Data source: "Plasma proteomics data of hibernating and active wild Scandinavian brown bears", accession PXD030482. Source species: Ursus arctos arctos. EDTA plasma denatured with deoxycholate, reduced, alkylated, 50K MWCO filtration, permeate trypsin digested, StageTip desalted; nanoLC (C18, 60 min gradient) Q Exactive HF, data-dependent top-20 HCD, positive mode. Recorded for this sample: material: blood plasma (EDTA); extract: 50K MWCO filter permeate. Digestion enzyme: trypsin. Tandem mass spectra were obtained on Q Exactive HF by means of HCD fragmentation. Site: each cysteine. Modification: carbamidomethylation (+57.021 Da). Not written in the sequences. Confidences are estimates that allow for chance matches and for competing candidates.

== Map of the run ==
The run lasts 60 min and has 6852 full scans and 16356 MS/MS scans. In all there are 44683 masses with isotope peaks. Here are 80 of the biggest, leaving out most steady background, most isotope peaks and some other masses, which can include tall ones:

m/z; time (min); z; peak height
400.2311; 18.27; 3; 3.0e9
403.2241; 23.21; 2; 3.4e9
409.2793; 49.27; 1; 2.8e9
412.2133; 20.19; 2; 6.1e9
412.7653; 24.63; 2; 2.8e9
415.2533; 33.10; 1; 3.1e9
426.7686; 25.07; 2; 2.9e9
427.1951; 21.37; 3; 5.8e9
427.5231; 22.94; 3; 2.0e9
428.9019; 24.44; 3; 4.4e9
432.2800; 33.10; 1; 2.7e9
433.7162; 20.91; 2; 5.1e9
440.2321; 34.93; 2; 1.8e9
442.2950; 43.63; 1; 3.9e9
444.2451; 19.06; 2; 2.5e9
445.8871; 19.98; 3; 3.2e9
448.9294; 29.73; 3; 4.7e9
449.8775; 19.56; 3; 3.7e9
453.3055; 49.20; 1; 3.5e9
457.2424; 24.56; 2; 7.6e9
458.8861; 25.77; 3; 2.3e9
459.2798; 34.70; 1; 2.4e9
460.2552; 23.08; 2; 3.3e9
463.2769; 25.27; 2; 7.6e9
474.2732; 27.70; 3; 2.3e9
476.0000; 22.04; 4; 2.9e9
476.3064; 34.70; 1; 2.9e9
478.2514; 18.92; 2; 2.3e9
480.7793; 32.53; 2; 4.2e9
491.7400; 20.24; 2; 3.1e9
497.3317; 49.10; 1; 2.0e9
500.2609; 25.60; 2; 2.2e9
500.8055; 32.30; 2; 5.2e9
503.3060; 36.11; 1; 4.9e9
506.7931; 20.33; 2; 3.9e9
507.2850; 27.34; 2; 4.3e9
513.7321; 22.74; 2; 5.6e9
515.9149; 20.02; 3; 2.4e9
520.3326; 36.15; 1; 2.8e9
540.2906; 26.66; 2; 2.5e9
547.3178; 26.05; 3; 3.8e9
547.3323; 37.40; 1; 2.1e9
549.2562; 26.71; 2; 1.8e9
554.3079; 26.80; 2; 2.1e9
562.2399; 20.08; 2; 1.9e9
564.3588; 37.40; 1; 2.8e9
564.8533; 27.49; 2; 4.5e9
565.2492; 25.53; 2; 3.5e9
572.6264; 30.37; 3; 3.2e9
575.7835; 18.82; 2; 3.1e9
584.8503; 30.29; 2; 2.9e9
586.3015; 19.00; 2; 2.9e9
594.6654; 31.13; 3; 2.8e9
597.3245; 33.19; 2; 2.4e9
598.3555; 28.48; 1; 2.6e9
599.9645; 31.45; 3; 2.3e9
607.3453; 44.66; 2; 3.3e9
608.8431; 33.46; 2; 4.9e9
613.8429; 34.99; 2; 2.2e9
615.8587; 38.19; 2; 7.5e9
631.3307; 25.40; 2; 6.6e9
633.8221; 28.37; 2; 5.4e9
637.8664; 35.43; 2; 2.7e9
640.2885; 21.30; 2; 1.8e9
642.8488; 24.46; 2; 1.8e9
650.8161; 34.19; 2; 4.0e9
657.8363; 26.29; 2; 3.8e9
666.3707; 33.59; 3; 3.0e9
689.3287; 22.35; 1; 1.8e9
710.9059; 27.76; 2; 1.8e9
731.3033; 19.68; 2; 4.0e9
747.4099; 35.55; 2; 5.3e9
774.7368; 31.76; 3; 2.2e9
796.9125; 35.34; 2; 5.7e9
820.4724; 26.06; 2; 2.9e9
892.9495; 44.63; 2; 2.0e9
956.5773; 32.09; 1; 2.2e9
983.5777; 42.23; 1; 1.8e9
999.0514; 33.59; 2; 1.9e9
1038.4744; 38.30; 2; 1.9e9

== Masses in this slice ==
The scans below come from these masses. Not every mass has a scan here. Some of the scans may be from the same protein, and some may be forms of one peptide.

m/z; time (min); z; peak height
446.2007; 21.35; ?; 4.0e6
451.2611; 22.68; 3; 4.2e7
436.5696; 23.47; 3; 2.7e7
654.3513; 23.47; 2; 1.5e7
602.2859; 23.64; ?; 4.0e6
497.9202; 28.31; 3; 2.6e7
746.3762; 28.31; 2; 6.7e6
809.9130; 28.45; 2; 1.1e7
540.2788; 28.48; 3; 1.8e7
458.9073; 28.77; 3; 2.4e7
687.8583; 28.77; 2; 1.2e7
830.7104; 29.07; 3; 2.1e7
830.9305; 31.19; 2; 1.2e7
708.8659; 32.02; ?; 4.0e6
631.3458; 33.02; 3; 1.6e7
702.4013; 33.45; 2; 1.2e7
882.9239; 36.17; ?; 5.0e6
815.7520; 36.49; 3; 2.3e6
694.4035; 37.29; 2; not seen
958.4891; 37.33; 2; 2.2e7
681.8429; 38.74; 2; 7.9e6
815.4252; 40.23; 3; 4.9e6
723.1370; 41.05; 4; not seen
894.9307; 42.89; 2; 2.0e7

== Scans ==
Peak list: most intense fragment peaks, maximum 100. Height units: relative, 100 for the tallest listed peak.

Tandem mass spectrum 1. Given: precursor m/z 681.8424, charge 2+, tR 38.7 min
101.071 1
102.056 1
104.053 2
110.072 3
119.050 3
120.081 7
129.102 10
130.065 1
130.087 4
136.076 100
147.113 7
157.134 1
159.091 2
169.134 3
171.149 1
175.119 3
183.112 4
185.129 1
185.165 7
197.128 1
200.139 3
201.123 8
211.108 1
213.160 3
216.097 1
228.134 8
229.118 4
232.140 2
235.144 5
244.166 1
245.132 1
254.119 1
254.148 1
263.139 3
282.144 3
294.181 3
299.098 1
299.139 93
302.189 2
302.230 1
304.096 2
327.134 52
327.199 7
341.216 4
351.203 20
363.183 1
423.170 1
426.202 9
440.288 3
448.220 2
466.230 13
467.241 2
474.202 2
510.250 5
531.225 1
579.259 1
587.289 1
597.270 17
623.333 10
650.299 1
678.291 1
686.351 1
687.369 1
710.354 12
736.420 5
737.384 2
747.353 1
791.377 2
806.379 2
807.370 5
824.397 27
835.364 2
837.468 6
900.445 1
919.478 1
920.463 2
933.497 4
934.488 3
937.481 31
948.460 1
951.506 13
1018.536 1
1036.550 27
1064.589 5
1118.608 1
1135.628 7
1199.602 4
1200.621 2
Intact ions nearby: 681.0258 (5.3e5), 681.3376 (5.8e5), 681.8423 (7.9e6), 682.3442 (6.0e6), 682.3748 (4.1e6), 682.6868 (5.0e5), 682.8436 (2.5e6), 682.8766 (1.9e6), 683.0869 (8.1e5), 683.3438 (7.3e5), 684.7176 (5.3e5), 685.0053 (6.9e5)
Candidate: YYVINLMDGFK [very high, 99%]
Source protein: Apolipoprotein B (APOB, A0A452SJS0, Ursus americanus)
Annotated peaks:
- y(1)+, 147.113
- y(2)+, 294.181
- y(3)+, 351.203
- y(4)+, 466.230
- y(5)+, 597.270
- y(5)++, 299.139
- y(6)+, 710.354
- y(7)+, 824.397
- y(8)+, 937.481
- y(9)+, 1036.550
- y(10)+, 1199.602
- b(2)+, 327.134
- b(3)+, 426.202
- y(1)-H2O+, 129.102
- y(1)-NH3+, 130.087
- y(4)-H2O+, 448.220
- y(5)-H2O+, 579.259
- y(7)-H2O+, 806.379
- y(7)-NH3+, 807.370
- y(8)-H2O+, 919.478
- y(8)-NH3+, 920.463
- y(9)-H2O+, 1018.536
- int. VI-CO, 185.165
- int. IN-CO, 200.139
- int. VI, 213.160
- int. IN, 228.134
- int. YV-CO, 235.144
- int. LM, 245.132
- int. YV, 263.139
- int. MDG, 304.096
- int. INL, 341.216
- int. VINL, 440.288
- int. NLMD, 474.202
- immonium M, 104.053
- immonium F, 120.081
- immonium Y, 136.076
Apparently also in the isolation window: EVALNTIIFMGR (2+, m/z 682.37): y(1)+ 175.119, b(2)+ 229.118, y(2)+ 232.140, y(3)+ 363.183, y(4)+ 510.250, y(5)+ 623.333, y(6)+ 736.420, y(7)+ 837.468, y(8)+ 951.506, y(9)+ 1064.589, y(10)+ 1135.628

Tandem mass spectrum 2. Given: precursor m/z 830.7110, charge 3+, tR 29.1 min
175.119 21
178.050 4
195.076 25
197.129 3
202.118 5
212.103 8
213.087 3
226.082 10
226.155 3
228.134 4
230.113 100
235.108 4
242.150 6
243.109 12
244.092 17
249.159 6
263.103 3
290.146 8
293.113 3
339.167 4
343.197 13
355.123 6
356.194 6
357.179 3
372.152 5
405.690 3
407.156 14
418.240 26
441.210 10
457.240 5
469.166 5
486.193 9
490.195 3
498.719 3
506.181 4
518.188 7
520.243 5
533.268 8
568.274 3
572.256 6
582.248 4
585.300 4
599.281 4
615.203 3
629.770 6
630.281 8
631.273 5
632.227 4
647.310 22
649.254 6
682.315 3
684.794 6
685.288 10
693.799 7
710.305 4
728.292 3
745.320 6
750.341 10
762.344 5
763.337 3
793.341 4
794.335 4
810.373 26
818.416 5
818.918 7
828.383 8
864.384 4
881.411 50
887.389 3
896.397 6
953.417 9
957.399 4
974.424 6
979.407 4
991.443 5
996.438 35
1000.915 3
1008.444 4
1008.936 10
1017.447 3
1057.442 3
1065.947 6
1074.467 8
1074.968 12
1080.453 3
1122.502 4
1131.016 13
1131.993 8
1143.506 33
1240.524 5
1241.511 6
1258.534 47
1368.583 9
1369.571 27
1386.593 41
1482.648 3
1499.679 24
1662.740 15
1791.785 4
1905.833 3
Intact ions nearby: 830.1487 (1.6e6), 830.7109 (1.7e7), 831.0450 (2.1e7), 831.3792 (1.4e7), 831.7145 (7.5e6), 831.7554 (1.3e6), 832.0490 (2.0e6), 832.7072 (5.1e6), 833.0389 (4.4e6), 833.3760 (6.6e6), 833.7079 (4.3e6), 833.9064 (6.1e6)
Candidate: TQLNQNEYIQDFDAYNDKDR [very high, 99%]
Source protein: Apolipoprotein B (APOB, A0A452SJS0, Ursus americanus)
Annotated peaks:
- y(1)+, 175.119
- y(2)+, 290.146
- y(3)+, 418.240
- y(4)+, 533.268
- y(5)+, 647.310
- y(6)+, 810.373
- y(6)++, 405.690
- y(7)+, 881.411
- y(7)++, 441.210
- y(8)+, 996.438
- y(8)++, 498.719
- y(9)+, 1143.506
- y(9)++, 572.256
- y(10)+, 1258.534
- y(10)++, 629.770
- y(11)+, 1386.593
- y(11)++, 693.799
- y(12)+, 1499.679
- y(12)++, 750.341
- y(13)+, 1662.740
- y(14)+, 1791.785
- y(14)++, 896.397
- y(15)+, 1905.833
- y(15)++, 953.417
- y(16)++, 1017.447
- y(17)++, 1074.467
- y(18)++, 1131.016
- b(2)+, 230.113
- b(3)+, 343.197
- b(4)+, 457.240
- b(5)+, 585.300
- b(7)+, 828.383
- b(8)+, 991.443
- y(5)-NH3+, 630.281
- y(6)-NH3+, 793.341
- y(7)-NH3+, 864.384
- y(8)-NH3+, 979.407
- y(10)-H2O+, 1240.524
- y(10)-NH3+, 1241.511
- y(11)-H2O+, 1368.583
- y(11)-NH3+, 1369.571
- y(11)-H2O++, 684.794
- y(11)-NH3++, 685.288
- y(12)-NH3+, 1482.648
- y(14)-H2O++, 887.389
- y(16)-H2O++, 1008.444
- y(16)-NH3++, 1008.936
- y(17)-NH3++, 1065.947
- y(18)-NH3++, 1122.502
- b(2)-H2O+, 212.103
- b(2)-NH3+, 213.087
- b(5)-NH3+, 568.274
- b(6)-NH3+, 682.315
- b(8)-NH3+, 974.424
- a(2)+, 202.118
- int. NE-H2O, 226.082
- int. LN, 228.134
- int. AY, 235.108
- int. QL, 242.150
- int. NQ, 243.109
- int. NE, 244.092
- int. DF, 263.103
- int. EY, 293.113
- int. QLN, 356.194
- int. IQD, 357.179
- int. QNE, 372.152
- int. NEY, 407.156
- int. NQNE, 486.193
- int. NEYI, 520.243
- y(17)++ isotope, 1074.968

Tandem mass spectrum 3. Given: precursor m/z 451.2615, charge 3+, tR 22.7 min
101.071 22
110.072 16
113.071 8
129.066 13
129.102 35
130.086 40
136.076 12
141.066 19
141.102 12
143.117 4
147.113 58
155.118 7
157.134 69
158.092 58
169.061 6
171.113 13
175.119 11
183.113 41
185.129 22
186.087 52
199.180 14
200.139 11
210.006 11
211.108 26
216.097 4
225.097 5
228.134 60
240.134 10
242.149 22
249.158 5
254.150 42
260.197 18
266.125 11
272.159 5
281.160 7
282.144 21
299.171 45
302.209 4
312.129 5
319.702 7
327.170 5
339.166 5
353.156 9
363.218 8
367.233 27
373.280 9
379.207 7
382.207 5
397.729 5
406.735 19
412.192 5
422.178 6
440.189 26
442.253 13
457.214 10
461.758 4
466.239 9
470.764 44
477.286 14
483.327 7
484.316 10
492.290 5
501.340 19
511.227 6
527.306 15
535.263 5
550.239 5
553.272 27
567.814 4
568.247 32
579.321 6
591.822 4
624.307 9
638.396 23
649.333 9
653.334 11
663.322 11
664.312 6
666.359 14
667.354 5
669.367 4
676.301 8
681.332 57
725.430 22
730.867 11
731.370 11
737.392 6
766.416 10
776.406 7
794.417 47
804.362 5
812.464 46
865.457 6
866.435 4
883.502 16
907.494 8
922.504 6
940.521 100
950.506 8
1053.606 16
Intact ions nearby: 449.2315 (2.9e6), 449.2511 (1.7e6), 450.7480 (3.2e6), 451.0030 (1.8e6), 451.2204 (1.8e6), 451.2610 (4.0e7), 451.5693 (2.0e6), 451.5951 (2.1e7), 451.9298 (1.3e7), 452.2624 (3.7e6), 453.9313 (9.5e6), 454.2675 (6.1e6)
Candidate: INALGASSHQLIK [very high, 99%]
Source protein: Apolipoprotein B (APOB, A0A452SJS0, Ursus americanus)
Annotated peaks:
- y(1)+, 147.113
- y(2)+, 260.197
- y(3)+, 373.280
- y(4)+, 501.340
- y(5)+, 638.396
- y(5)++, 319.702
- y(6)+, 725.430
- y(6)++, 363.218
- y(7)+, 812.464
- y(7)++, 406.735
- y(8)+, 883.502
- y(8)++, 442.253
- y(9)+, 940.521
- y(9)++, 470.764
- y(10)+, 1053.606
- y(10)++, 527.306
- b(2)+, 228.134
- b(3)+, 299.171
- y(1)-H2O+, 129.102
- y(1)-NH3+, 130.086
- y(4)-H2O+, 483.327
- y(4)-NH3+, 484.316
- y(7)-H2O++, 397.729
- y(9)-H2O+, 922.504
- y(9)-H2O++, 461.758
- b(2)-NH3+, 211.108
- b(3)-H2O+, 281.160
- b(3)-NH3+, 282.144
- a(2)+, 200.139
- int. GAS, 216.097
- int. ALG, 242.149
- int. SSH, 312.129
- int. SHQ, 353.156
- int. HQL, 379.207
- int. SSHQ, 440.189
- int. SHQL, 466.239
- int. HQLI, 492.290
- immonium Q, 101.071
- immonium H, 110.072

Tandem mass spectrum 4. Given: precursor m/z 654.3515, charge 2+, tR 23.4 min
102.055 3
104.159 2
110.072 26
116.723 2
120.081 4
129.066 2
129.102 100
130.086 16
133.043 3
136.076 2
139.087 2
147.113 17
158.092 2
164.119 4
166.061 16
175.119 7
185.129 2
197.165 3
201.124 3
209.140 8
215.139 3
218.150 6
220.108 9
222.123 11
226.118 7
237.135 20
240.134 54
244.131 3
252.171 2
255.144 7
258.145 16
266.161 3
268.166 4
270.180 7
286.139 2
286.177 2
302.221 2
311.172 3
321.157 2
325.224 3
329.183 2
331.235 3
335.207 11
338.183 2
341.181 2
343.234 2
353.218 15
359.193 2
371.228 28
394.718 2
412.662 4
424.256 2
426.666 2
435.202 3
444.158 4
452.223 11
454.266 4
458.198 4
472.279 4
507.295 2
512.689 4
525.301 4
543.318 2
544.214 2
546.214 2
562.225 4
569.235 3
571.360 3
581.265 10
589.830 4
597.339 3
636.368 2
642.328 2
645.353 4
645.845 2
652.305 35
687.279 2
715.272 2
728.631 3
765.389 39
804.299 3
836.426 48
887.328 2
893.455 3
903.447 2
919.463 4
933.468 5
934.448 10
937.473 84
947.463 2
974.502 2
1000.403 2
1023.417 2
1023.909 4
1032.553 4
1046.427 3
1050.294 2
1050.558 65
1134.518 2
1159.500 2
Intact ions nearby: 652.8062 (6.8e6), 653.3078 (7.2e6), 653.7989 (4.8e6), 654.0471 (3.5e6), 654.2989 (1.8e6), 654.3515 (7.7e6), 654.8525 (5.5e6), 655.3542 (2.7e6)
Candidate: EKLTALAENYR [very high, 99%]
Source protein: Apolipoprotein B (APOB, A0A452SJS0, Ursus americanus)
Annotated peaks:
- y(1)+, 175.119
- y(2)+, 338.183
- y(3)+, 452.223
- y(4)+, 581.265
- y(5)+, 652.305
- y(6)+, 765.389
- y(7)+, 836.426
- y(8)+, 937.473
- y(9)+, 1050.558
- y(10)++, 589.830
- b(2)+, 258.145
- b(3)+, 371.228
- b(4)+, 472.279
- b(5)+, 543.318
- y(1)-NH3+, 158.092
- y(2)-NH3+, 321.157
- y(3)-NH3+, 435.202
- y(8)-H2O+, 919.463
- y(9)-H2O+, 1032.553
- b(2)-H2O+, 240.134
- b(3)-H2O+, 353.218
- b(4)-H2O+, 454.266
- b(5)-H2O+, 525.301
- a(1)+, 102.055
- a(3)+, 343.234
- int. AL, 185.129
- int. LT, 215.139
- int. LTA-H2O, 268.166
- int. LTA, 286.177
- immonium Y, 136.076

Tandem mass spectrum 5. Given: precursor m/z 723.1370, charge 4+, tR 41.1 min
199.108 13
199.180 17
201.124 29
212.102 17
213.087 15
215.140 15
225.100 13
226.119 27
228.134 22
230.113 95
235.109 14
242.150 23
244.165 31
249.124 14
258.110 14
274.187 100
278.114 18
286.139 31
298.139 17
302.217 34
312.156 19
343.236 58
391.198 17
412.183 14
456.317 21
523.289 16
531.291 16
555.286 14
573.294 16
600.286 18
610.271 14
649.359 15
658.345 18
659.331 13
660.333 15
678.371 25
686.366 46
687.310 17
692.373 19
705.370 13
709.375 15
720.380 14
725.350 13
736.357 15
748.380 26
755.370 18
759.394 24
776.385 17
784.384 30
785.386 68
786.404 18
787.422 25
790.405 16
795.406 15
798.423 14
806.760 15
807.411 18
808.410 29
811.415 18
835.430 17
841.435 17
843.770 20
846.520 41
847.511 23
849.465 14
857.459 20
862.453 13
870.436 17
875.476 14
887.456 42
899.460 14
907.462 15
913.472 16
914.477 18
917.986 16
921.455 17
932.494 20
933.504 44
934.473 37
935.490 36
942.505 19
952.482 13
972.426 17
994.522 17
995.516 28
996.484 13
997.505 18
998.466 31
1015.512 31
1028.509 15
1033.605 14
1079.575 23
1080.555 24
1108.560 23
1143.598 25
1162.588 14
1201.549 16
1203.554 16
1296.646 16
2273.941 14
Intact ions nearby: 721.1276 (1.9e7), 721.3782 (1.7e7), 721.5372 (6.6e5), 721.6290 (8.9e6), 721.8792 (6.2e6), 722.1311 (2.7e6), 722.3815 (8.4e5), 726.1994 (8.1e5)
Candidate: TQIQNIDIQHLAEQLKQQVEAADVR with an M+1 precursor [high, 90%]
Source protein: Apolipoprotein B (APOB, A0A452SJS0, Ursus americanus)
Annotated peaks:
- y(2)+, 274.187
- y(5)+, 531.291
- y(6)+, 660.333
- y(7)+, 759.394
- y(8)+, 887.456
- y(9)+, 1015.512
- y(10)+, 1143.598
- y(15)++, 849.465
- y(16)++, 917.986
- y(21)+++, 806.760
- b(2)+, 230.113
- y(8)-NH3+, 870.436
- y(9)-H2O+, 997.505
- b(2)-H2O+, 212.102
- b(2)-NH3+, 213.087
- b(7)-H2O+, 795.406
- b(14)-NH3++, 808.410
- int. AAD, 258.110
- int. ADV, 286.139

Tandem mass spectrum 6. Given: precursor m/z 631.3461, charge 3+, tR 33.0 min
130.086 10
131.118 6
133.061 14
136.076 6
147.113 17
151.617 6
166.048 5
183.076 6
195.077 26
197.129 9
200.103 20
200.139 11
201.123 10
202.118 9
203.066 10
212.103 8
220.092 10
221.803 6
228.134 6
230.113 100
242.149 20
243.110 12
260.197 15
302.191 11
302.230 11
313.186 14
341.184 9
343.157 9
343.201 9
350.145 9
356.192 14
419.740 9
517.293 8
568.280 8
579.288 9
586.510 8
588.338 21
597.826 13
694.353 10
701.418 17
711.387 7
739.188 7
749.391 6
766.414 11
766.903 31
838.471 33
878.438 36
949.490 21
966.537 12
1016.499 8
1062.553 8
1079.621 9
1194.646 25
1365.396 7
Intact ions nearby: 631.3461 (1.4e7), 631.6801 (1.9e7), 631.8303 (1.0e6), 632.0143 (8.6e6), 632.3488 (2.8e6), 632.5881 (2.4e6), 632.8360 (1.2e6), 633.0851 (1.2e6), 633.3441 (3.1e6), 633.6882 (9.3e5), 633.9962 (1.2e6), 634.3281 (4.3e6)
Candidate: TQIQNIDIQHLAEQLK [very high, 99%]
Source protein: Apolipoprotein B (APOB, A0A452SJS0, Ursus americanus)
Annotated peaks:
- y(1)+, 147.113
- y(2)+, 260.197
- y(4)+, 517.293
- y(5)+, 588.338
- y(6)+, 701.418
- y(7)+, 838.471
- y(7)++, 419.740
- y(8)+, 966.537
- y(9)+, 1079.621
- y(10)+, 1194.646
- y(10)++, 597.826
- y(12)++, 711.387
- b(2)+, 230.113
- b(3)+, 343.201
- y(1)-NH3+, 130.086
- y(13)-H2O++, 766.414
- y(13)-NH3++, 766.903
- b(2)-H2O+, 212.103
- b(5)-NH3+, 568.280
- a(2)+, 202.118
- int. NI-CO, 200.139
- int. NI, 228.134
- int. QI, 242.149
- int. QN, 243.110
- int. IQN, 356.192

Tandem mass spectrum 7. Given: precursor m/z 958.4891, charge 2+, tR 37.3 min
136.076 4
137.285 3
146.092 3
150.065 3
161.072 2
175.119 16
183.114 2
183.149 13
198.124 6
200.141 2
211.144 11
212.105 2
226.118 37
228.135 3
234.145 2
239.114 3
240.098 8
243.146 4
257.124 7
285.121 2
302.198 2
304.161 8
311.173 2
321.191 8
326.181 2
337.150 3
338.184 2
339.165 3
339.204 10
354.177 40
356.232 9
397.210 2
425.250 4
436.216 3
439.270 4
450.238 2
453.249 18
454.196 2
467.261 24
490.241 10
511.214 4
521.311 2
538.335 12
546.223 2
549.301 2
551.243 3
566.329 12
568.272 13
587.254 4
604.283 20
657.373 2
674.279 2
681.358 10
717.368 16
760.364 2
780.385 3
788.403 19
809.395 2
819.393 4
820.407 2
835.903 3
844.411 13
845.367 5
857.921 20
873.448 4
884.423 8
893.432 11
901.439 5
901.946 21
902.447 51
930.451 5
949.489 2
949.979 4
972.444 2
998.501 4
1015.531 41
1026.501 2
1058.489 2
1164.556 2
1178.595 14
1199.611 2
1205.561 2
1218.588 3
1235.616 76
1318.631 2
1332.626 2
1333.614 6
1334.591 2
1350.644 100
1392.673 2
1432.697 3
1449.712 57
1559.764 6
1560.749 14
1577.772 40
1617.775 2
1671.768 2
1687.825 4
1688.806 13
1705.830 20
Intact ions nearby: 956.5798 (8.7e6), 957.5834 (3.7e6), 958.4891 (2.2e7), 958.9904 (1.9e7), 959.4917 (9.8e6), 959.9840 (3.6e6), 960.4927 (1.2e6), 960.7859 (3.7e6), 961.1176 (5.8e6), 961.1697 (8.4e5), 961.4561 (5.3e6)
Candidate: LPQQVDGYLNALNWER [very high, 99%]
Source protein: Apolipoprotein B (APOB, A0A452SJS0, Ursus americanus)
Annotated peaks:
- y(1)+, 175.119
- y(2)+, 304.161
- y(3)+, 490.241
- y(4)+, 604.283
- y(5)+, 717.368
- y(6)+, 788.403
- y(7)+, 902.447
- y(8)+, 1015.531
- y(9)+, 1178.595
- y(10)+, 1235.616
- y(11)+, 1350.644
- y(12)+, 1449.712
- y(13)+, 1577.772
- y(14)+, 1705.830
- y(15)++, 901.946
- b(2)+, 211.144
- b(3)+, 339.204
- b(4)+, 467.261
- b(5)+, 566.329
- b(6)+, 681.358
- b(8)+, 901.439
- b(11)+, 1199.611
- y(4)-NH3+, 587.254
- y(8)-NH3+, 998.501
- y(10)-NH3+, 1218.588
- y(11)-H2O+, 1332.626
- y(11)-NH3+, 1333.614
- y(12)-NH3+, 1432.697
- y(13)-H2O+, 1559.764
- y(13)-NH3+, 1560.749
- y(13)-H2O++, 780.385
- y(14)-H2O+, 1687.825
- y(14)-NH3+, 1688.806
- y(14)-H2O++, 844.411
- y(15)-NH3++, 893.432
- b(3)-H2O+, 321.191
- b(4)-NH3+, 450.238
- b(5)-NH3+, 549.301
- b(8)-NH3+, 884.423
- a(2)+, 183.149
- a(5)+, 538.335
- a(8)+, 873.448
- precursor-H2O++, 949.489
- precursor-NH3++, 949.979
- int. PQ-CO, 198.124
- int. QV-CO, 200.141
- int. PQ, 226.118
- int. QV, 228.135
- int. QQ, 257.124
- int. PQQ, 354.177
- int. PQQV, 453.249
- int. PQQVD, 568.272
- immonium Y, 136.076
Apparently also in the isolation window: TTPPQLDADGTYFLYSK (2+, m/z 958.97): y(2)+ 234.145, b(4)+ 397.210, y(10)+ 1164.556, y(12)+ 1392.673, y(14)+ 1617.775

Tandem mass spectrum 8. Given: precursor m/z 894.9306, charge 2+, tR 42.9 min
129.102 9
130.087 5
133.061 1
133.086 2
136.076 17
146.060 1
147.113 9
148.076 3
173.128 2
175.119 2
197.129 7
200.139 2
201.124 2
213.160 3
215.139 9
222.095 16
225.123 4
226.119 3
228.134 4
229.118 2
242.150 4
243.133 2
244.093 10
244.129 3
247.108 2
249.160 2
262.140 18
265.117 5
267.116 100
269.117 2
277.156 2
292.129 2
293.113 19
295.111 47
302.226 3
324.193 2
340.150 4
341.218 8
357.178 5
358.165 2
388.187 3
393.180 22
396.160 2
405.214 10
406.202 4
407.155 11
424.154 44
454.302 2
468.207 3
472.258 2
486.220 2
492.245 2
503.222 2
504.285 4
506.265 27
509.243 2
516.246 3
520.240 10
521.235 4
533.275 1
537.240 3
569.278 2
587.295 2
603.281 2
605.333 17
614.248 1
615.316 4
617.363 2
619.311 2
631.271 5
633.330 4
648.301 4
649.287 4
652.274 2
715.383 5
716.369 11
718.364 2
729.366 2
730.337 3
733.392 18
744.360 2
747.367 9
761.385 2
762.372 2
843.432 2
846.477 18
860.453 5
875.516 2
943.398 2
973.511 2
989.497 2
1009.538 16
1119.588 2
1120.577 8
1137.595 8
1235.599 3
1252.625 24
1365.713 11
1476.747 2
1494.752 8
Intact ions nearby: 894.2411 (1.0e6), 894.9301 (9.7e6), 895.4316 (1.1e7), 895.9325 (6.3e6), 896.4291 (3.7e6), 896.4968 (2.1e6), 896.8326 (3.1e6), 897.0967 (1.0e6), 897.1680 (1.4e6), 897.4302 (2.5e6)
Candidate: MYEIDQYIQVLMDK [very high, 99%]
Source protein: Apolipoprotein B (APOB, A0A452SJS0, Ursus americanus)
Annotated peaks:
- y(1)+, 147.113
- y(2)+, 262.140
- y(3)+, 393.180
- y(4)+, 506.265
- y(5)+, 605.333
- y(6)+, 733.392
- y(7)+, 846.477
- y(8)+, 1009.538
- y(9)+, 1137.595
- y(10)+, 1252.625
- y(11)+, 1365.713
- y(12)+, 1494.752
- b(2)+, 295.111
- b(3)+, 424.154
- b(4)+, 537.240
- y(1)-H2O+, 129.102
- y(1)-NH3+, 130.087
- y(2)-H2O+, 244.129
- y(6)-H2O+, 715.383
- y(6)-NH3+, 716.369
- y(9)-H2O+, 1119.588
- y(9)-NH3+, 1120.577
- y(10)-NH3+, 1235.599
- y(12)-H2O+, 1476.747
- a(2)+, 267.116
- a(3)+, 396.160
- a(4)+, 509.243
- int. QV-CO, 200.139
- int. ID-CO, 201.124
- int. VL, 213.160
- int. EI-CO, 215.139
- int. EI-H2O, 225.123
- int. QV, 228.134
- int. ID, 229.118
- int. IQ, 242.150
- int. EI, 243.133
- int. DQ, 244.093
- int. YI-CO, 249.160
- int. YE-CO, 265.117
- int. YI, 277.156
- int. QY, 292.129
- int. YE, 293.113
- int. IQV, 341.218
- int. IDQ, 357.178
- int. QYI, 405.214
- int. DQY, 407.155
- int. IQVL, 454.302
- int. QVLM, 472.258
- int. EIDQ, 486.220
- int. YIQV, 504.285
- int. IDQY, 520.240
- int. QYIQ, 533.275
- immonium Y, 136.076

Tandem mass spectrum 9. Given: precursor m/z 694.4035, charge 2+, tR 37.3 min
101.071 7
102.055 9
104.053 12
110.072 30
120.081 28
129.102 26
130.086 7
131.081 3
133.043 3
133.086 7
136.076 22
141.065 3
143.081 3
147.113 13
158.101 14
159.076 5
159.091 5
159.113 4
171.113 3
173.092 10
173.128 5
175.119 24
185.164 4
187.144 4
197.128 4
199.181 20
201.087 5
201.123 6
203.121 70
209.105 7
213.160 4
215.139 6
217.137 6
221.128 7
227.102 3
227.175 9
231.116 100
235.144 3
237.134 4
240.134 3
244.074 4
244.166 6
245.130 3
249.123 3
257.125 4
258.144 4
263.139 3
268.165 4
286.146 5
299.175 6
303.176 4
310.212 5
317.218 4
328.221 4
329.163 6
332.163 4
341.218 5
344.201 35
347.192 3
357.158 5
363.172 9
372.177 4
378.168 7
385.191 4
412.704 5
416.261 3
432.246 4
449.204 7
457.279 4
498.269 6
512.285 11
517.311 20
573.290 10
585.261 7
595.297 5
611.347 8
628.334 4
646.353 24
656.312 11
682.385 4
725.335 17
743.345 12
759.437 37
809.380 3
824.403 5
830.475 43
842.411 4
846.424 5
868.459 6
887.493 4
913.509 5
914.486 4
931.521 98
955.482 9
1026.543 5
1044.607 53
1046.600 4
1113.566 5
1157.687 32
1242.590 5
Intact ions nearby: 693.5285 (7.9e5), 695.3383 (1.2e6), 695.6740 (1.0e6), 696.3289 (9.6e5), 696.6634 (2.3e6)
Candidate: MVIITALETIQR [very high, 99%]
Source protein: Apolipoprotein B (APOB, A0A452SJS0, Ursus americanus)
Annotated peaks:
- y(1)+, 175.119
- y(2)+, 303.176
- y(3)+, 416.261
- y(4)+, 517.311
- y(5)+, 646.353
- y(6)+, 759.437
- y(7)+, 830.475
- y(8)+, 931.521
- y(9)+, 1044.607
- y(10)+, 1157.687
- b(2)+, 231.116
- b(3)+, 344.201
- y(8)-H2O+, 913.509
- a(2)+, 203.121
- int. TA, 173.092
- int. VI-CO, 185.164
- int. IT-CO, 187.144
- int. IT-H2O, 197.128
- int. II-CO, 199.181
- int. VI, 213.160
- int. IT, 215.139
- int. II, 227.175
- int. IIT-H2O, 310.212
- int. IIT, 328.221
- immonium Q, 101.071
- immonium E, 102.055
- immonium M, 104.053
Apparently also in the isolation window: HAFTGAASVESASGEAVHVEK (3+, m/z 695.34): y(1)+ 147.113, b(2)+ 209.105, y(4)+ 512.285, b(7)+ 656.312, y(6)+ 682.385, b(8)+ 743.345, b(9)+ 842.411, y(8)+ 868.459, y(9)+ 955.482, y(12)+ 1242.590

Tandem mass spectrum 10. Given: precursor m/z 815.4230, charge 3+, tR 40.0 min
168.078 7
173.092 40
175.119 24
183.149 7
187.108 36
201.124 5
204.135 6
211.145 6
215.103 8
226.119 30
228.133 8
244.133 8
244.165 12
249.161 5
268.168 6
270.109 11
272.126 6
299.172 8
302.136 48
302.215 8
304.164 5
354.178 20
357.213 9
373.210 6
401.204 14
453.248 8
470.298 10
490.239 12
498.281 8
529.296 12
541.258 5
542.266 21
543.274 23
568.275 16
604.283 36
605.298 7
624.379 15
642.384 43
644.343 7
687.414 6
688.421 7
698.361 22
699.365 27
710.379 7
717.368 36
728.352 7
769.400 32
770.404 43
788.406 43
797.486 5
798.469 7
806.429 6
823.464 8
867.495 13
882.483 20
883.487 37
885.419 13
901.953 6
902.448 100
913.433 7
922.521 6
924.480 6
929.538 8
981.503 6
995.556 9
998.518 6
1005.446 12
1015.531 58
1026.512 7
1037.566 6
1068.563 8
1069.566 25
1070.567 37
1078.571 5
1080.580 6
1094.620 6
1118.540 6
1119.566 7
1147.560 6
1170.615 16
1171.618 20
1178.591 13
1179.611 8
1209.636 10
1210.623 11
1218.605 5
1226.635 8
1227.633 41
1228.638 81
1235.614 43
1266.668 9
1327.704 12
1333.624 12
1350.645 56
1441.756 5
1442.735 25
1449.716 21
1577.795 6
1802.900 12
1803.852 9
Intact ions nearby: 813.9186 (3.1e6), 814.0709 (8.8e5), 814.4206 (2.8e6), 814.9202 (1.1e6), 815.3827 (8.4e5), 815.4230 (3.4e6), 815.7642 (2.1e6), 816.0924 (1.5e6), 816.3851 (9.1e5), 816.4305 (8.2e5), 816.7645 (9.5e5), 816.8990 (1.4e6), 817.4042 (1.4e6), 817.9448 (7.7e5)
Against scan 7, this peptide measures about 528.28 Da heavier. The peaks in common include that scan's y(6)+, y(7)+, y(8)+, y(9)+, y(10)+, y(11)+, y(12)+ and y(15)++. Moved by the same mass: scan 7's b(3)+ to 867.495 (b(8)+ here), b(4)+ to 995.556 (b(9)+ here), b(5)+ to 1094.620 (b(10)+ here), b(6)+ to 1209.636 (b(11)+ here).
Candidate: TALDKLPQQVDGYLNALNWER [very high, 99%]
Source protein: Apolipoprotein B (APOB, A0A452SJS0, Ursus americanus)
Annotated peaks:
- y(1)+, 175.119
- y(2)+, 304.164
- y(3)+, 490.239
- y(4)+, 604.283
- y(5)+, 717.368
- y(6)+, 788.406
- y(7)+, 902.448
- y(8)+, 1015.531
- y(9)+, 1178.591
- y(10)+, 1235.614
- y(11)+, 1350.645
- y(12)+, 1449.716
- y(15)+, 1802.900
- y(15)++, 901.953
- b(2)+, 173.092
- b(4)+, 401.204
- b(5)+, 529.296
- b(6)+, 642.384
- b(8)+, 867.495
- b(9)+, 995.556
- b(9)++, 498.281
- b(10)+, 1094.620
- b(11)+, 1209.636
- b(12)+, 1266.668
- y(5)-H2O+, 699.365
- y(6)-H2O+, 770.404
- y(7)-NH3+, 885.419
- y(10)-NH3+, 1218.605
- y(11)-NH3+, 1333.624
- b(3)-H2O+, 268.168
- b(6)-H2O+, 624.379
- a(4)+, 373.210
- int. LP-CO, 183.149
- int. VD-CO, 187.108
- int. LP, 211.145
- int. VD, 215.103
- int. PQ, 226.119
- int. QV, 228.133
- int. VDG, 272.126
- int. LNA, 299.172
- int. PQQ, 354.178
- int. LDK, 357.213
- int. PQQV, 453.248
- int. LDKL, 470.298
- int. PQQVD, 568.275

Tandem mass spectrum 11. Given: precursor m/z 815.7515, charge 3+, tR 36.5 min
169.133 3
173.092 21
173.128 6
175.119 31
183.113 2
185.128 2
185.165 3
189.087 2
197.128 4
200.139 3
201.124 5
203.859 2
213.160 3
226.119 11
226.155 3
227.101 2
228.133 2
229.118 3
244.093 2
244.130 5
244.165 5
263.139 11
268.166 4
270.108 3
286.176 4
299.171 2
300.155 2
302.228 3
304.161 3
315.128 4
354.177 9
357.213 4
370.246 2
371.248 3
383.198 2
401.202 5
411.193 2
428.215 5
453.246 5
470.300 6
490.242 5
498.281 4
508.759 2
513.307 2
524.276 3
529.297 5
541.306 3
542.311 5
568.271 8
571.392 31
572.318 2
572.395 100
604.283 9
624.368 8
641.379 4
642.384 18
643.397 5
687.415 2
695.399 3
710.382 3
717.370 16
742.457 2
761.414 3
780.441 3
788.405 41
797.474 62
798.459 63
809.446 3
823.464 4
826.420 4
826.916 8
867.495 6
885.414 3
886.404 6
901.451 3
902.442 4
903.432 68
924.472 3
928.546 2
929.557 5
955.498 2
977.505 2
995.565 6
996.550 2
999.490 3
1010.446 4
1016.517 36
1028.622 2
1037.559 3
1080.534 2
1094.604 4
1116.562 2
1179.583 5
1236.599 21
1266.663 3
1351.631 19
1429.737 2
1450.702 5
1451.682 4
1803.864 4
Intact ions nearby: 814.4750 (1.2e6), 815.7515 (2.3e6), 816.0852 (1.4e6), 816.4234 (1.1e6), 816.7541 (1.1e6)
Against scan 10, this peptide measures about 0.99 Da heavier. Shared peaks include scan 10's b(9)++, b(12)+, y(1)+, y(2)+, y(3)+, y(4)+, y(5)+ and y(6)+. Moved by the same mass: scan 10's y(7)+ to 903.432, y(8)+ to 1016.517, y(9)+ to 1179.583, y(10)+ to 1236.599, y(11)+ to 1351.631.
Candidate: TALDKLPQQVDGYLN(deam)ALNWER [very high, 99%]
Source protein: Apolipoprotein B (APOB, A0A452SJS0, Ursus americanus)
Annotated peaks:
- y(1)+, 175.119
- y(2)+, 304.161
- y(3)+, 490.242
- y(4)+, 604.283
- y(5)+, 717.370
- y(6)+, 788.405
- y(7)+, 903.432
- y(8)+, 1016.517
- y(8)++, 508.759
- y(9)+, 1179.583
- y(10)+, 1236.599
- y(11)+, 1351.631
- y(12)+, 1450.702
- y(15)+, 1803.864
- y(15)++, 902.442
- y(18)++, 1080.534
- b(2)+, 173.092
- b(3)+, 286.176
- b(4)+, 401.202
- b(5)+, 529.297
- b(6)+, 642.384
- b(8)+, 867.495
- b(9)+, 995.565
- b(9)++, 498.281
- b(12)+, 1266.663
- b(13)+, 1429.737
- y(7)-H2O+, 885.414
- y(7)-NH3+, 886.404
- y(8)-NH3+, 999.490
- b(3)-H2O+, 268.166
- b(4)-H2O+, 383.198
- b(6)-H2O+, 624.368
- int. AL, 185.128
- int. QV-CO, 200.139
- int. LD-CO, 201.124
- int. PQ, 226.119
- int. QV, 228.133
- int. LD, 229.118
- int. DK, 244.130
- int. ALN, 299.171
- int. ALD, 300.155
- int. PQQ, 354.177
- int. LDK, 357.213
- int. PQQV, 453.246
- int. LDKL, 470.300
- int. PQQVD, 568.271

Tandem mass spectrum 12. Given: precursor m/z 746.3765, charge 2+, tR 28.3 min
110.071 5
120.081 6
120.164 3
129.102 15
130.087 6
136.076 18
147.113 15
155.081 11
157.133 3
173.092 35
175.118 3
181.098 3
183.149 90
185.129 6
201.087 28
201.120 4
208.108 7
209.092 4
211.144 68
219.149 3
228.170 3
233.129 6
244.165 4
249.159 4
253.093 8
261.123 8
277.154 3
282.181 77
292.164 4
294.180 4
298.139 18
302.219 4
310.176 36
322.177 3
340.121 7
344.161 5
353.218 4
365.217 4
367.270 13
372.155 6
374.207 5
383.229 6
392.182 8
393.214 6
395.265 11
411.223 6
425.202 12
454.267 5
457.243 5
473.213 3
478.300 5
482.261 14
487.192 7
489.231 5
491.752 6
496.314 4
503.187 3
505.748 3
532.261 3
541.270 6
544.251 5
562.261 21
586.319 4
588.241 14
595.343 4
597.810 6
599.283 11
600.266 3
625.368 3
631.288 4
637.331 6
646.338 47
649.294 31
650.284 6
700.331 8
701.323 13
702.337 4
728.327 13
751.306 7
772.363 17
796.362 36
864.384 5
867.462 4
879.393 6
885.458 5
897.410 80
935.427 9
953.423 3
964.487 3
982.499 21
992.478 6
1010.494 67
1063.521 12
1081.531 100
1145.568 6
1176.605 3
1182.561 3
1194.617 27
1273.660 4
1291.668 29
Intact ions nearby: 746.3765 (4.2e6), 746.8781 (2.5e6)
Candidate: AEPLALTFSHDYK [very high, 99%]
Source protein: Apolipoprotein B (APOB, A0A452SJS0, Ursus americanus)
Annotated peaks:
- y(1)+, 147.113
- y(2)+, 310.176
- y(3)+, 425.202
- y(4)+, 562.261
- y(5)+, 649.294
- y(6)+, 796.362
- y(7)+, 897.410
- y(8)+, 1010.494
- y(8)++, 505.748
- y(9)+, 1081.531
- y(9)++, 541.270
- y(10)+, 1194.617
- y(10)++, 597.810
- y(11)+, 1291.668
- y(11)++, 646.338
- b(2)+, 201.087
- b(3)+, 298.139
- b(4)+, 411.223
- b(5)+, 482.261
- b(6)+, 595.343
- y(1)-H2O+, 129.102
- y(1)-NH3+, 130.087
- y(2)-H2O+, 292.164
- y(4)-H2O+, 544.251
- y(5)-H2O+, 631.288
- y(7)-H2O+, 879.393
- y(8)-H2O+, 992.478
- y(9)-H2O+, 1063.521
- y(9)-H2O++, 532.261
- y(10)-H2O+, 1176.605
- y(11)-H2O+, 1273.660
- y(11)-H2O++, 637.331
- b(4)-H2O+, 393.214
- a(2)+, 173.092
- a(4)+, 383.229
- a(5)+, 454.267
- int. LA-CO, 157.133
- int. PL-CO, 183.149
- int. LA, 185.129
- int. PL, 211.144
- int. HD, 253.093
- int. PLA, 282.181
- int. PLAL, 395.265
- int. TFSH, 473.213
- int. FSHD, 487.192
- int. PLALT, 496.314
- int. SHDY, 503.187
- immonium H, 110.071
- immonium F, 120.081
- immonium Y, 136.076

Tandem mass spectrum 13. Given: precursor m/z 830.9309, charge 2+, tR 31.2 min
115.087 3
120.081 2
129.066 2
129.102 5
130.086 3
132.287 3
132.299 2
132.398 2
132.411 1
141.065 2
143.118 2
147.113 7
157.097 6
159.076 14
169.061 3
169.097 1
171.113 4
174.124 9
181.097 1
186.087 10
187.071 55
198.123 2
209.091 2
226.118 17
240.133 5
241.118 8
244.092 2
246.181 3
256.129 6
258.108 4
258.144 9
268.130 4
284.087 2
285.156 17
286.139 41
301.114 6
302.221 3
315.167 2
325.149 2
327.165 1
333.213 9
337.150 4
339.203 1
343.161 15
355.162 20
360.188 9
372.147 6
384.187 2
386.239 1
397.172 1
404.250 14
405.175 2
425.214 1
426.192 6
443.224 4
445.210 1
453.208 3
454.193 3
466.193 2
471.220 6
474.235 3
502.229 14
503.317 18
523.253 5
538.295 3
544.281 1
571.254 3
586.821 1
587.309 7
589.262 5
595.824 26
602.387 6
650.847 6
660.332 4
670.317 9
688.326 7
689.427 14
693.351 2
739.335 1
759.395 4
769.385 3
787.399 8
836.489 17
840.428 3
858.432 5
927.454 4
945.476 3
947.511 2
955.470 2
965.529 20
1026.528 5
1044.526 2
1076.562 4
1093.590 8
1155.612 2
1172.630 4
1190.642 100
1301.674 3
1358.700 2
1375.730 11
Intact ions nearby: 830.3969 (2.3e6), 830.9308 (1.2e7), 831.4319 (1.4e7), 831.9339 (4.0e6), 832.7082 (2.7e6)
Candidate: DAVGQPQEFSVVASVK [very high, 99%]
Source protein: Apolipoprotein B (APOB, A0A452SJS0, Ursus americanus)
Annotated peaks:
- y(1)+, 147.113
- y(2)+, 246.181
- y(3)+, 333.213
- y(4)+, 404.250
- y(5)+, 503.317
- y(6)+, 602.387
- y(8)+, 836.489
- y(9)+, 965.529
- y(10)+, 1093.590
- y(11)+, 1190.642
- y(11)++, 595.824
- y(13)+, 1375.730
- b(2)+, 187.071
- b(3)+, 286.139
- b(4)+, 343.161
- b(5)+, 471.220
- y(1)-H2O+, 129.102
- y(1)-NH3+, 130.086
- y(4)-H2O+, 386.239
- y(9)-H2O+, 947.511
- y(10)-NH3+, 1076.562
- y(10)-H2O++, 538.295
- y(11)-H2O+, 1172.630
- y(11)-H2O++, 586.821
- y(11)-NH3++, 587.309
- y(12)-NH3+, 1301.674
- y(12)-H2O++, 650.847
- y(13)-NH3+, 1358.700
- b(2)-H2O+, 169.061
- b(3)-H2O+, 268.130
- b(4)-H2O+, 325.149
- b(5)-H2O+, 453.208
- b(5)-NH3+, 454.193
- a(2)+, 159.076
- a(3)+, 258.144
- a(4)+, 315.167
- a(5)+, 443.224
- int. AV-CO, 143.118
- int. VG, 157.097
- int. AV, 171.113
- int. GQ, 186.087
- int. QP-CO, 198.123
- int. QP, 226.118
- int. QE, 258.108
- int. VGQ, 285.156
- int. PQE-H2O, 337.150
- int. PQE, 355.162
- int. QEF, 405.175
- int. PQEF, 502.229
- int. PQEFS, 589.262
- int. PQEFSV, 688.326
- immonium F, 120.081

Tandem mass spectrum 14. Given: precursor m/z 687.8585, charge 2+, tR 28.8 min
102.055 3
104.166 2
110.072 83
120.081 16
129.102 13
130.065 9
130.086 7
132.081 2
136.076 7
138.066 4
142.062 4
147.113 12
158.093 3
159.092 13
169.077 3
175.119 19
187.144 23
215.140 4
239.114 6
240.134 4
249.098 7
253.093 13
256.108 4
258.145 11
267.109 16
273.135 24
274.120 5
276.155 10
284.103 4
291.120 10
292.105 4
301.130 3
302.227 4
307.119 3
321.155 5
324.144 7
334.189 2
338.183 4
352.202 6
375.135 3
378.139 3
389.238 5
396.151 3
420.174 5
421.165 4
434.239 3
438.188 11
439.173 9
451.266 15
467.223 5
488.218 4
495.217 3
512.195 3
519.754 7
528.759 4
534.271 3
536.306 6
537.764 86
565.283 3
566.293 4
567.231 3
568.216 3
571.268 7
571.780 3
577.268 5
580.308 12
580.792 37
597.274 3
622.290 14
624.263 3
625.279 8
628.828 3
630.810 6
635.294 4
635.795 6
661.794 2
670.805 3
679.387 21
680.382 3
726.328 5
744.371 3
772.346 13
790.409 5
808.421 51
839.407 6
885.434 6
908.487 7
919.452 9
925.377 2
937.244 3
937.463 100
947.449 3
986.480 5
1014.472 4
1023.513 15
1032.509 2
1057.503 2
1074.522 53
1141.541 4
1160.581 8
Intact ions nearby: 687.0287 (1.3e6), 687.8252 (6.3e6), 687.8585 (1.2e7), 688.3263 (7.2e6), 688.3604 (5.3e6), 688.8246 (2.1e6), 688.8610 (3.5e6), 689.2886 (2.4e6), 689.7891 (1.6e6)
Candidate: TIHDVCLFIEK [very high, 99%]
Source protein: Apolipoprotein B (APOB, A0A452SJS0, Ursus americanus)
Annotated peaks:
- y(1)+, 147.113
- y(2)+, 276.155
- y(3)+, 389.238
- y(4)+, 536.306
- y(7)+, 908.487
- y(8)+, 1023.513
- y(9)+, 1160.581
- y(9)++, 580.792
- b(2)+, 215.140
- b(3)+, 352.202
- b(4)+, 467.223
- b(5)+, 566.293
- b(6)+, 726.328
- b(7)+, 839.407
- b(8)+, 986.480
- y(1)-H2O+, 129.102
- y(1)-NH3+, 130.086
- y(2)-H2O+, 258.145
- y(9)-H2O++, 571.780
- y(10)-NH3++, 628.828
- b(3)-H2O+, 334.189
- a(2)+, 187.144
- int. DVC, 375.135
- int. DVCL, 488.218
- int. HDVC, 512.195
- int. CLFI, 534.271
- immonium E, 102.055
- immonium H, 110.072
- immonium F, 120.081
Apparently also in the isolation window: NWHEEVELYR (2+, m/z 687.83): y(1)+ 175.119, b(2)+ 301.130, y(2)+ 338.183, b(3)+ 438.188, y(3)+ 451.266, b(4)+ 567.231, y(4)+ 580.308, y(6)+ 808.421, y(7)+ 937.463, y(8)+ 1074.522

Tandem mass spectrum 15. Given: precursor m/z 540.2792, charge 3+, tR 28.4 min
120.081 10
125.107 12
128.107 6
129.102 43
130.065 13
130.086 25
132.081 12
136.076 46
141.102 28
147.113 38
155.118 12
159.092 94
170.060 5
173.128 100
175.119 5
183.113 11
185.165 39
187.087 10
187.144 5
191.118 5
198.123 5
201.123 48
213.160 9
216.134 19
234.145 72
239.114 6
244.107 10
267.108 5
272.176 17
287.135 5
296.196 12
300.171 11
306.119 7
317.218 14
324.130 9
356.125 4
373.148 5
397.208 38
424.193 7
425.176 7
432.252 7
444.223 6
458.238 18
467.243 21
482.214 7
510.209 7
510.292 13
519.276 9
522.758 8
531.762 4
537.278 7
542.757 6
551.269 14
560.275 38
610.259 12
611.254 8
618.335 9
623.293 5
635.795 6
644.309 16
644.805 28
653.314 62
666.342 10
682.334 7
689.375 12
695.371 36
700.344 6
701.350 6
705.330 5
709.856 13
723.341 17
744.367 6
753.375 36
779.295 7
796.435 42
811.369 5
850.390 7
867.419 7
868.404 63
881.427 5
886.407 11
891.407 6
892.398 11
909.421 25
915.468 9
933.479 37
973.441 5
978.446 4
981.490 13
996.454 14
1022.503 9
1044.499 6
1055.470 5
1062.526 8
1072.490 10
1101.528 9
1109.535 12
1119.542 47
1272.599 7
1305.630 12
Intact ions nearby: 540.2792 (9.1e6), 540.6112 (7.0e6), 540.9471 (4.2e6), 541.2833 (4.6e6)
Candidate: LSLWGEHTGQLYSK [very high, 99%]
Source protein: Apolipoprotein B (APOB, A0A452SJS0, Ursus americanus)
Annotated peaks:
- y(1)+, 147.113
- y(2)+, 234.145
- y(3)+, 397.208
- y(4)+, 510.292
- y(6)+, 695.371
- y(8)+, 933.479
- y(8)++, 467.243
- y(9)+, 1062.526
- y(9)++, 531.762
- y(10)+, 1119.542
- y(10)++, 560.275
- y(11)+, 1305.630
- y(11)++, 653.314
- y(12)++, 709.856
- y(13)++, 753.375
- b(2)+, 201.123
- b(10)+, 1109.535
- y(1)-H2O+, 129.102
- y(1)-NH3+, 130.086
- y(2)-H2O+, 216.134
- y(8)-H2O+, 915.468
- y(8)-H2O++, 458.238
- y(9)-H2O++, 522.758
- y(10)-H2O+, 1101.528
- y(10)-H2O++, 551.269
- y(11)-H2O++, 644.309
- y(11)-NH3++, 644.805
- y(12)-NH3++, 701.350
- y(13)-H2O++, 744.367
- b(2)-H2O+, 183.113
- b(3)-H2O+, 296.196
- a(2)+, 173.128
- int. HT, 239.114
- int. WG, 244.107
- int. EH, 267.108
- int. LW-CO, 272.176
- int. TGQ, 287.135
- int. LW, 300.171
- int. GEH-H2O, 306.119
- int. GEH, 324.130
- int. WGE, 373.148
- int. HTGQ, 424.193
- int. GEHT, 425.176
- int. SLWG, 444.223
- int. WGEH, 510.209
- immonium Y, 136.076
- immonium W, 159.092

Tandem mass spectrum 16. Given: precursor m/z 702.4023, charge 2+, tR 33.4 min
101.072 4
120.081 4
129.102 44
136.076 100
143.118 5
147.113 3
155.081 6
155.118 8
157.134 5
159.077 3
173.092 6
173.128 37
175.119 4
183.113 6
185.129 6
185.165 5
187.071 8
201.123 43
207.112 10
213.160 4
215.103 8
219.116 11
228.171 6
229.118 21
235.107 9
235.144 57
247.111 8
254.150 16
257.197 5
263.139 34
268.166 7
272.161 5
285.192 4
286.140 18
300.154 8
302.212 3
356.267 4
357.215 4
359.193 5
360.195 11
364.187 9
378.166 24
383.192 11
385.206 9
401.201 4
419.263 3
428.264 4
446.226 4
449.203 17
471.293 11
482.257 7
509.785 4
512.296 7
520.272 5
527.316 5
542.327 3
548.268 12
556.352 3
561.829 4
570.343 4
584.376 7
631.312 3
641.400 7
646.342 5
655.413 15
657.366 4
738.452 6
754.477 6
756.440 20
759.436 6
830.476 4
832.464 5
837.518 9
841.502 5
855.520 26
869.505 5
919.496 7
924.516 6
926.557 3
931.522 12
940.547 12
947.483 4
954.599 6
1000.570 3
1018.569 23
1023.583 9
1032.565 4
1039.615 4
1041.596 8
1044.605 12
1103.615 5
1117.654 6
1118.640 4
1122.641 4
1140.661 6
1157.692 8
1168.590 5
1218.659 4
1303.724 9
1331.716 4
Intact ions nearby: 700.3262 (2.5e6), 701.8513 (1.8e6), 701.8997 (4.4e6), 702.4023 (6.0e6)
Against scan 9, this peptide measures about 16.00 Da heavier. Recurring here: scan 9's y(1)+, y(6)+, y(7)+, y(8)+, y(9)+ and y(10)+. Moved by the same mass: scan 9's b(2)+ to 247.111, b(3)+ to 360.195.
Candidate: M(ox)VIITALETIQR [high, 90%]
Source protein: Apolipoprotein B (APOB, A0A452SJS0, Ursus americanus)
Annotated peaks:
- y(1)+, 175.119
- y(6)+, 759.436
- y(7)+, 830.476
- y(8)+, 931.522
- y(9)+, 1044.605
- y(10)+, 1157.692
- b(2)+, 247.111
- b(3)+, 360.195
- y(10)-NH3+, 1140.661
- y(10)-H2O++, 570.343
- b(2)-CH4SO+, 183.113
- a(2)+, 219.116
- immonium Q, 101.072

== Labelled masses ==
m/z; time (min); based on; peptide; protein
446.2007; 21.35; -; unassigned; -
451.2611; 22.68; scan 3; INALGASSHQLIK; APOB
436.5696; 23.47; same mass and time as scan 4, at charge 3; EKLTALAENYR; APOB
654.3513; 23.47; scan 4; EKLTALAENYR; APOB
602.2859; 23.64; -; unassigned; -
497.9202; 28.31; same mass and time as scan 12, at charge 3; AEPLALTFSHDYK; APOB
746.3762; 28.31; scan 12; AEPLALTFSHDYK; APOB
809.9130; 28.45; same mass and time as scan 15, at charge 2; LSLWGEHTGQLYSK; APOB
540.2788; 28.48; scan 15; LSLWGEHTGQLYSK; APOB
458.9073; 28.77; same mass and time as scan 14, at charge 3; TIHDVCLFIEK; APOB
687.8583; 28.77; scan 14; TIHDVCLFIEK; APOB
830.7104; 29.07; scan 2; TQLNQNEYIQDFDAYNDKDR; APOB
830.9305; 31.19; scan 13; DAVGQPQEFSVVASVK; APOB
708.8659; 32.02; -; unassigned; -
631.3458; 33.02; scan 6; TQIQNIDIQHLAEQLK; APOB
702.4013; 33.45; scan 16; M(ox)VIITALETIQR; APOB
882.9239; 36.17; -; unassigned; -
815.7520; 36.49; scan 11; TALDKLPQQVDGYLN(deam)ALNWER; APOB
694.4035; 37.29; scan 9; MVIITALETIQR; APOB
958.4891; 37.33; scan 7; LPQQVDGYLNALNWER; APOB
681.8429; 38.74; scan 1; YYVINLMDGFK; APOB
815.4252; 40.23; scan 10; TALDKLPQQVDGYLNALNWER; APOB
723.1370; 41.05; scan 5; TQIQNIDIQHLAEQLKQQVEAADVR with an M+1 precursor; APOB
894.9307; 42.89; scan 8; MYEIDQYIQVLMDK; APOB

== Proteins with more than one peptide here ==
- Scans 1, 2, 3, 4, 5, 6, 7, 8, 9, 10, 11, 12, 13, 14, 15 and 16: 14 peptides of Apolipoprotein B (APOB, A0A452SJS0, Ursus americanus). These scans cover residues 1906-1919, 1924-1936, 1974-1993, 2033-2048, 2075-2086, 2102-2122, 2129-2139, 2214-2224, 2260-2284, 2308-2318 and 2323-2349 of its 4436 residues.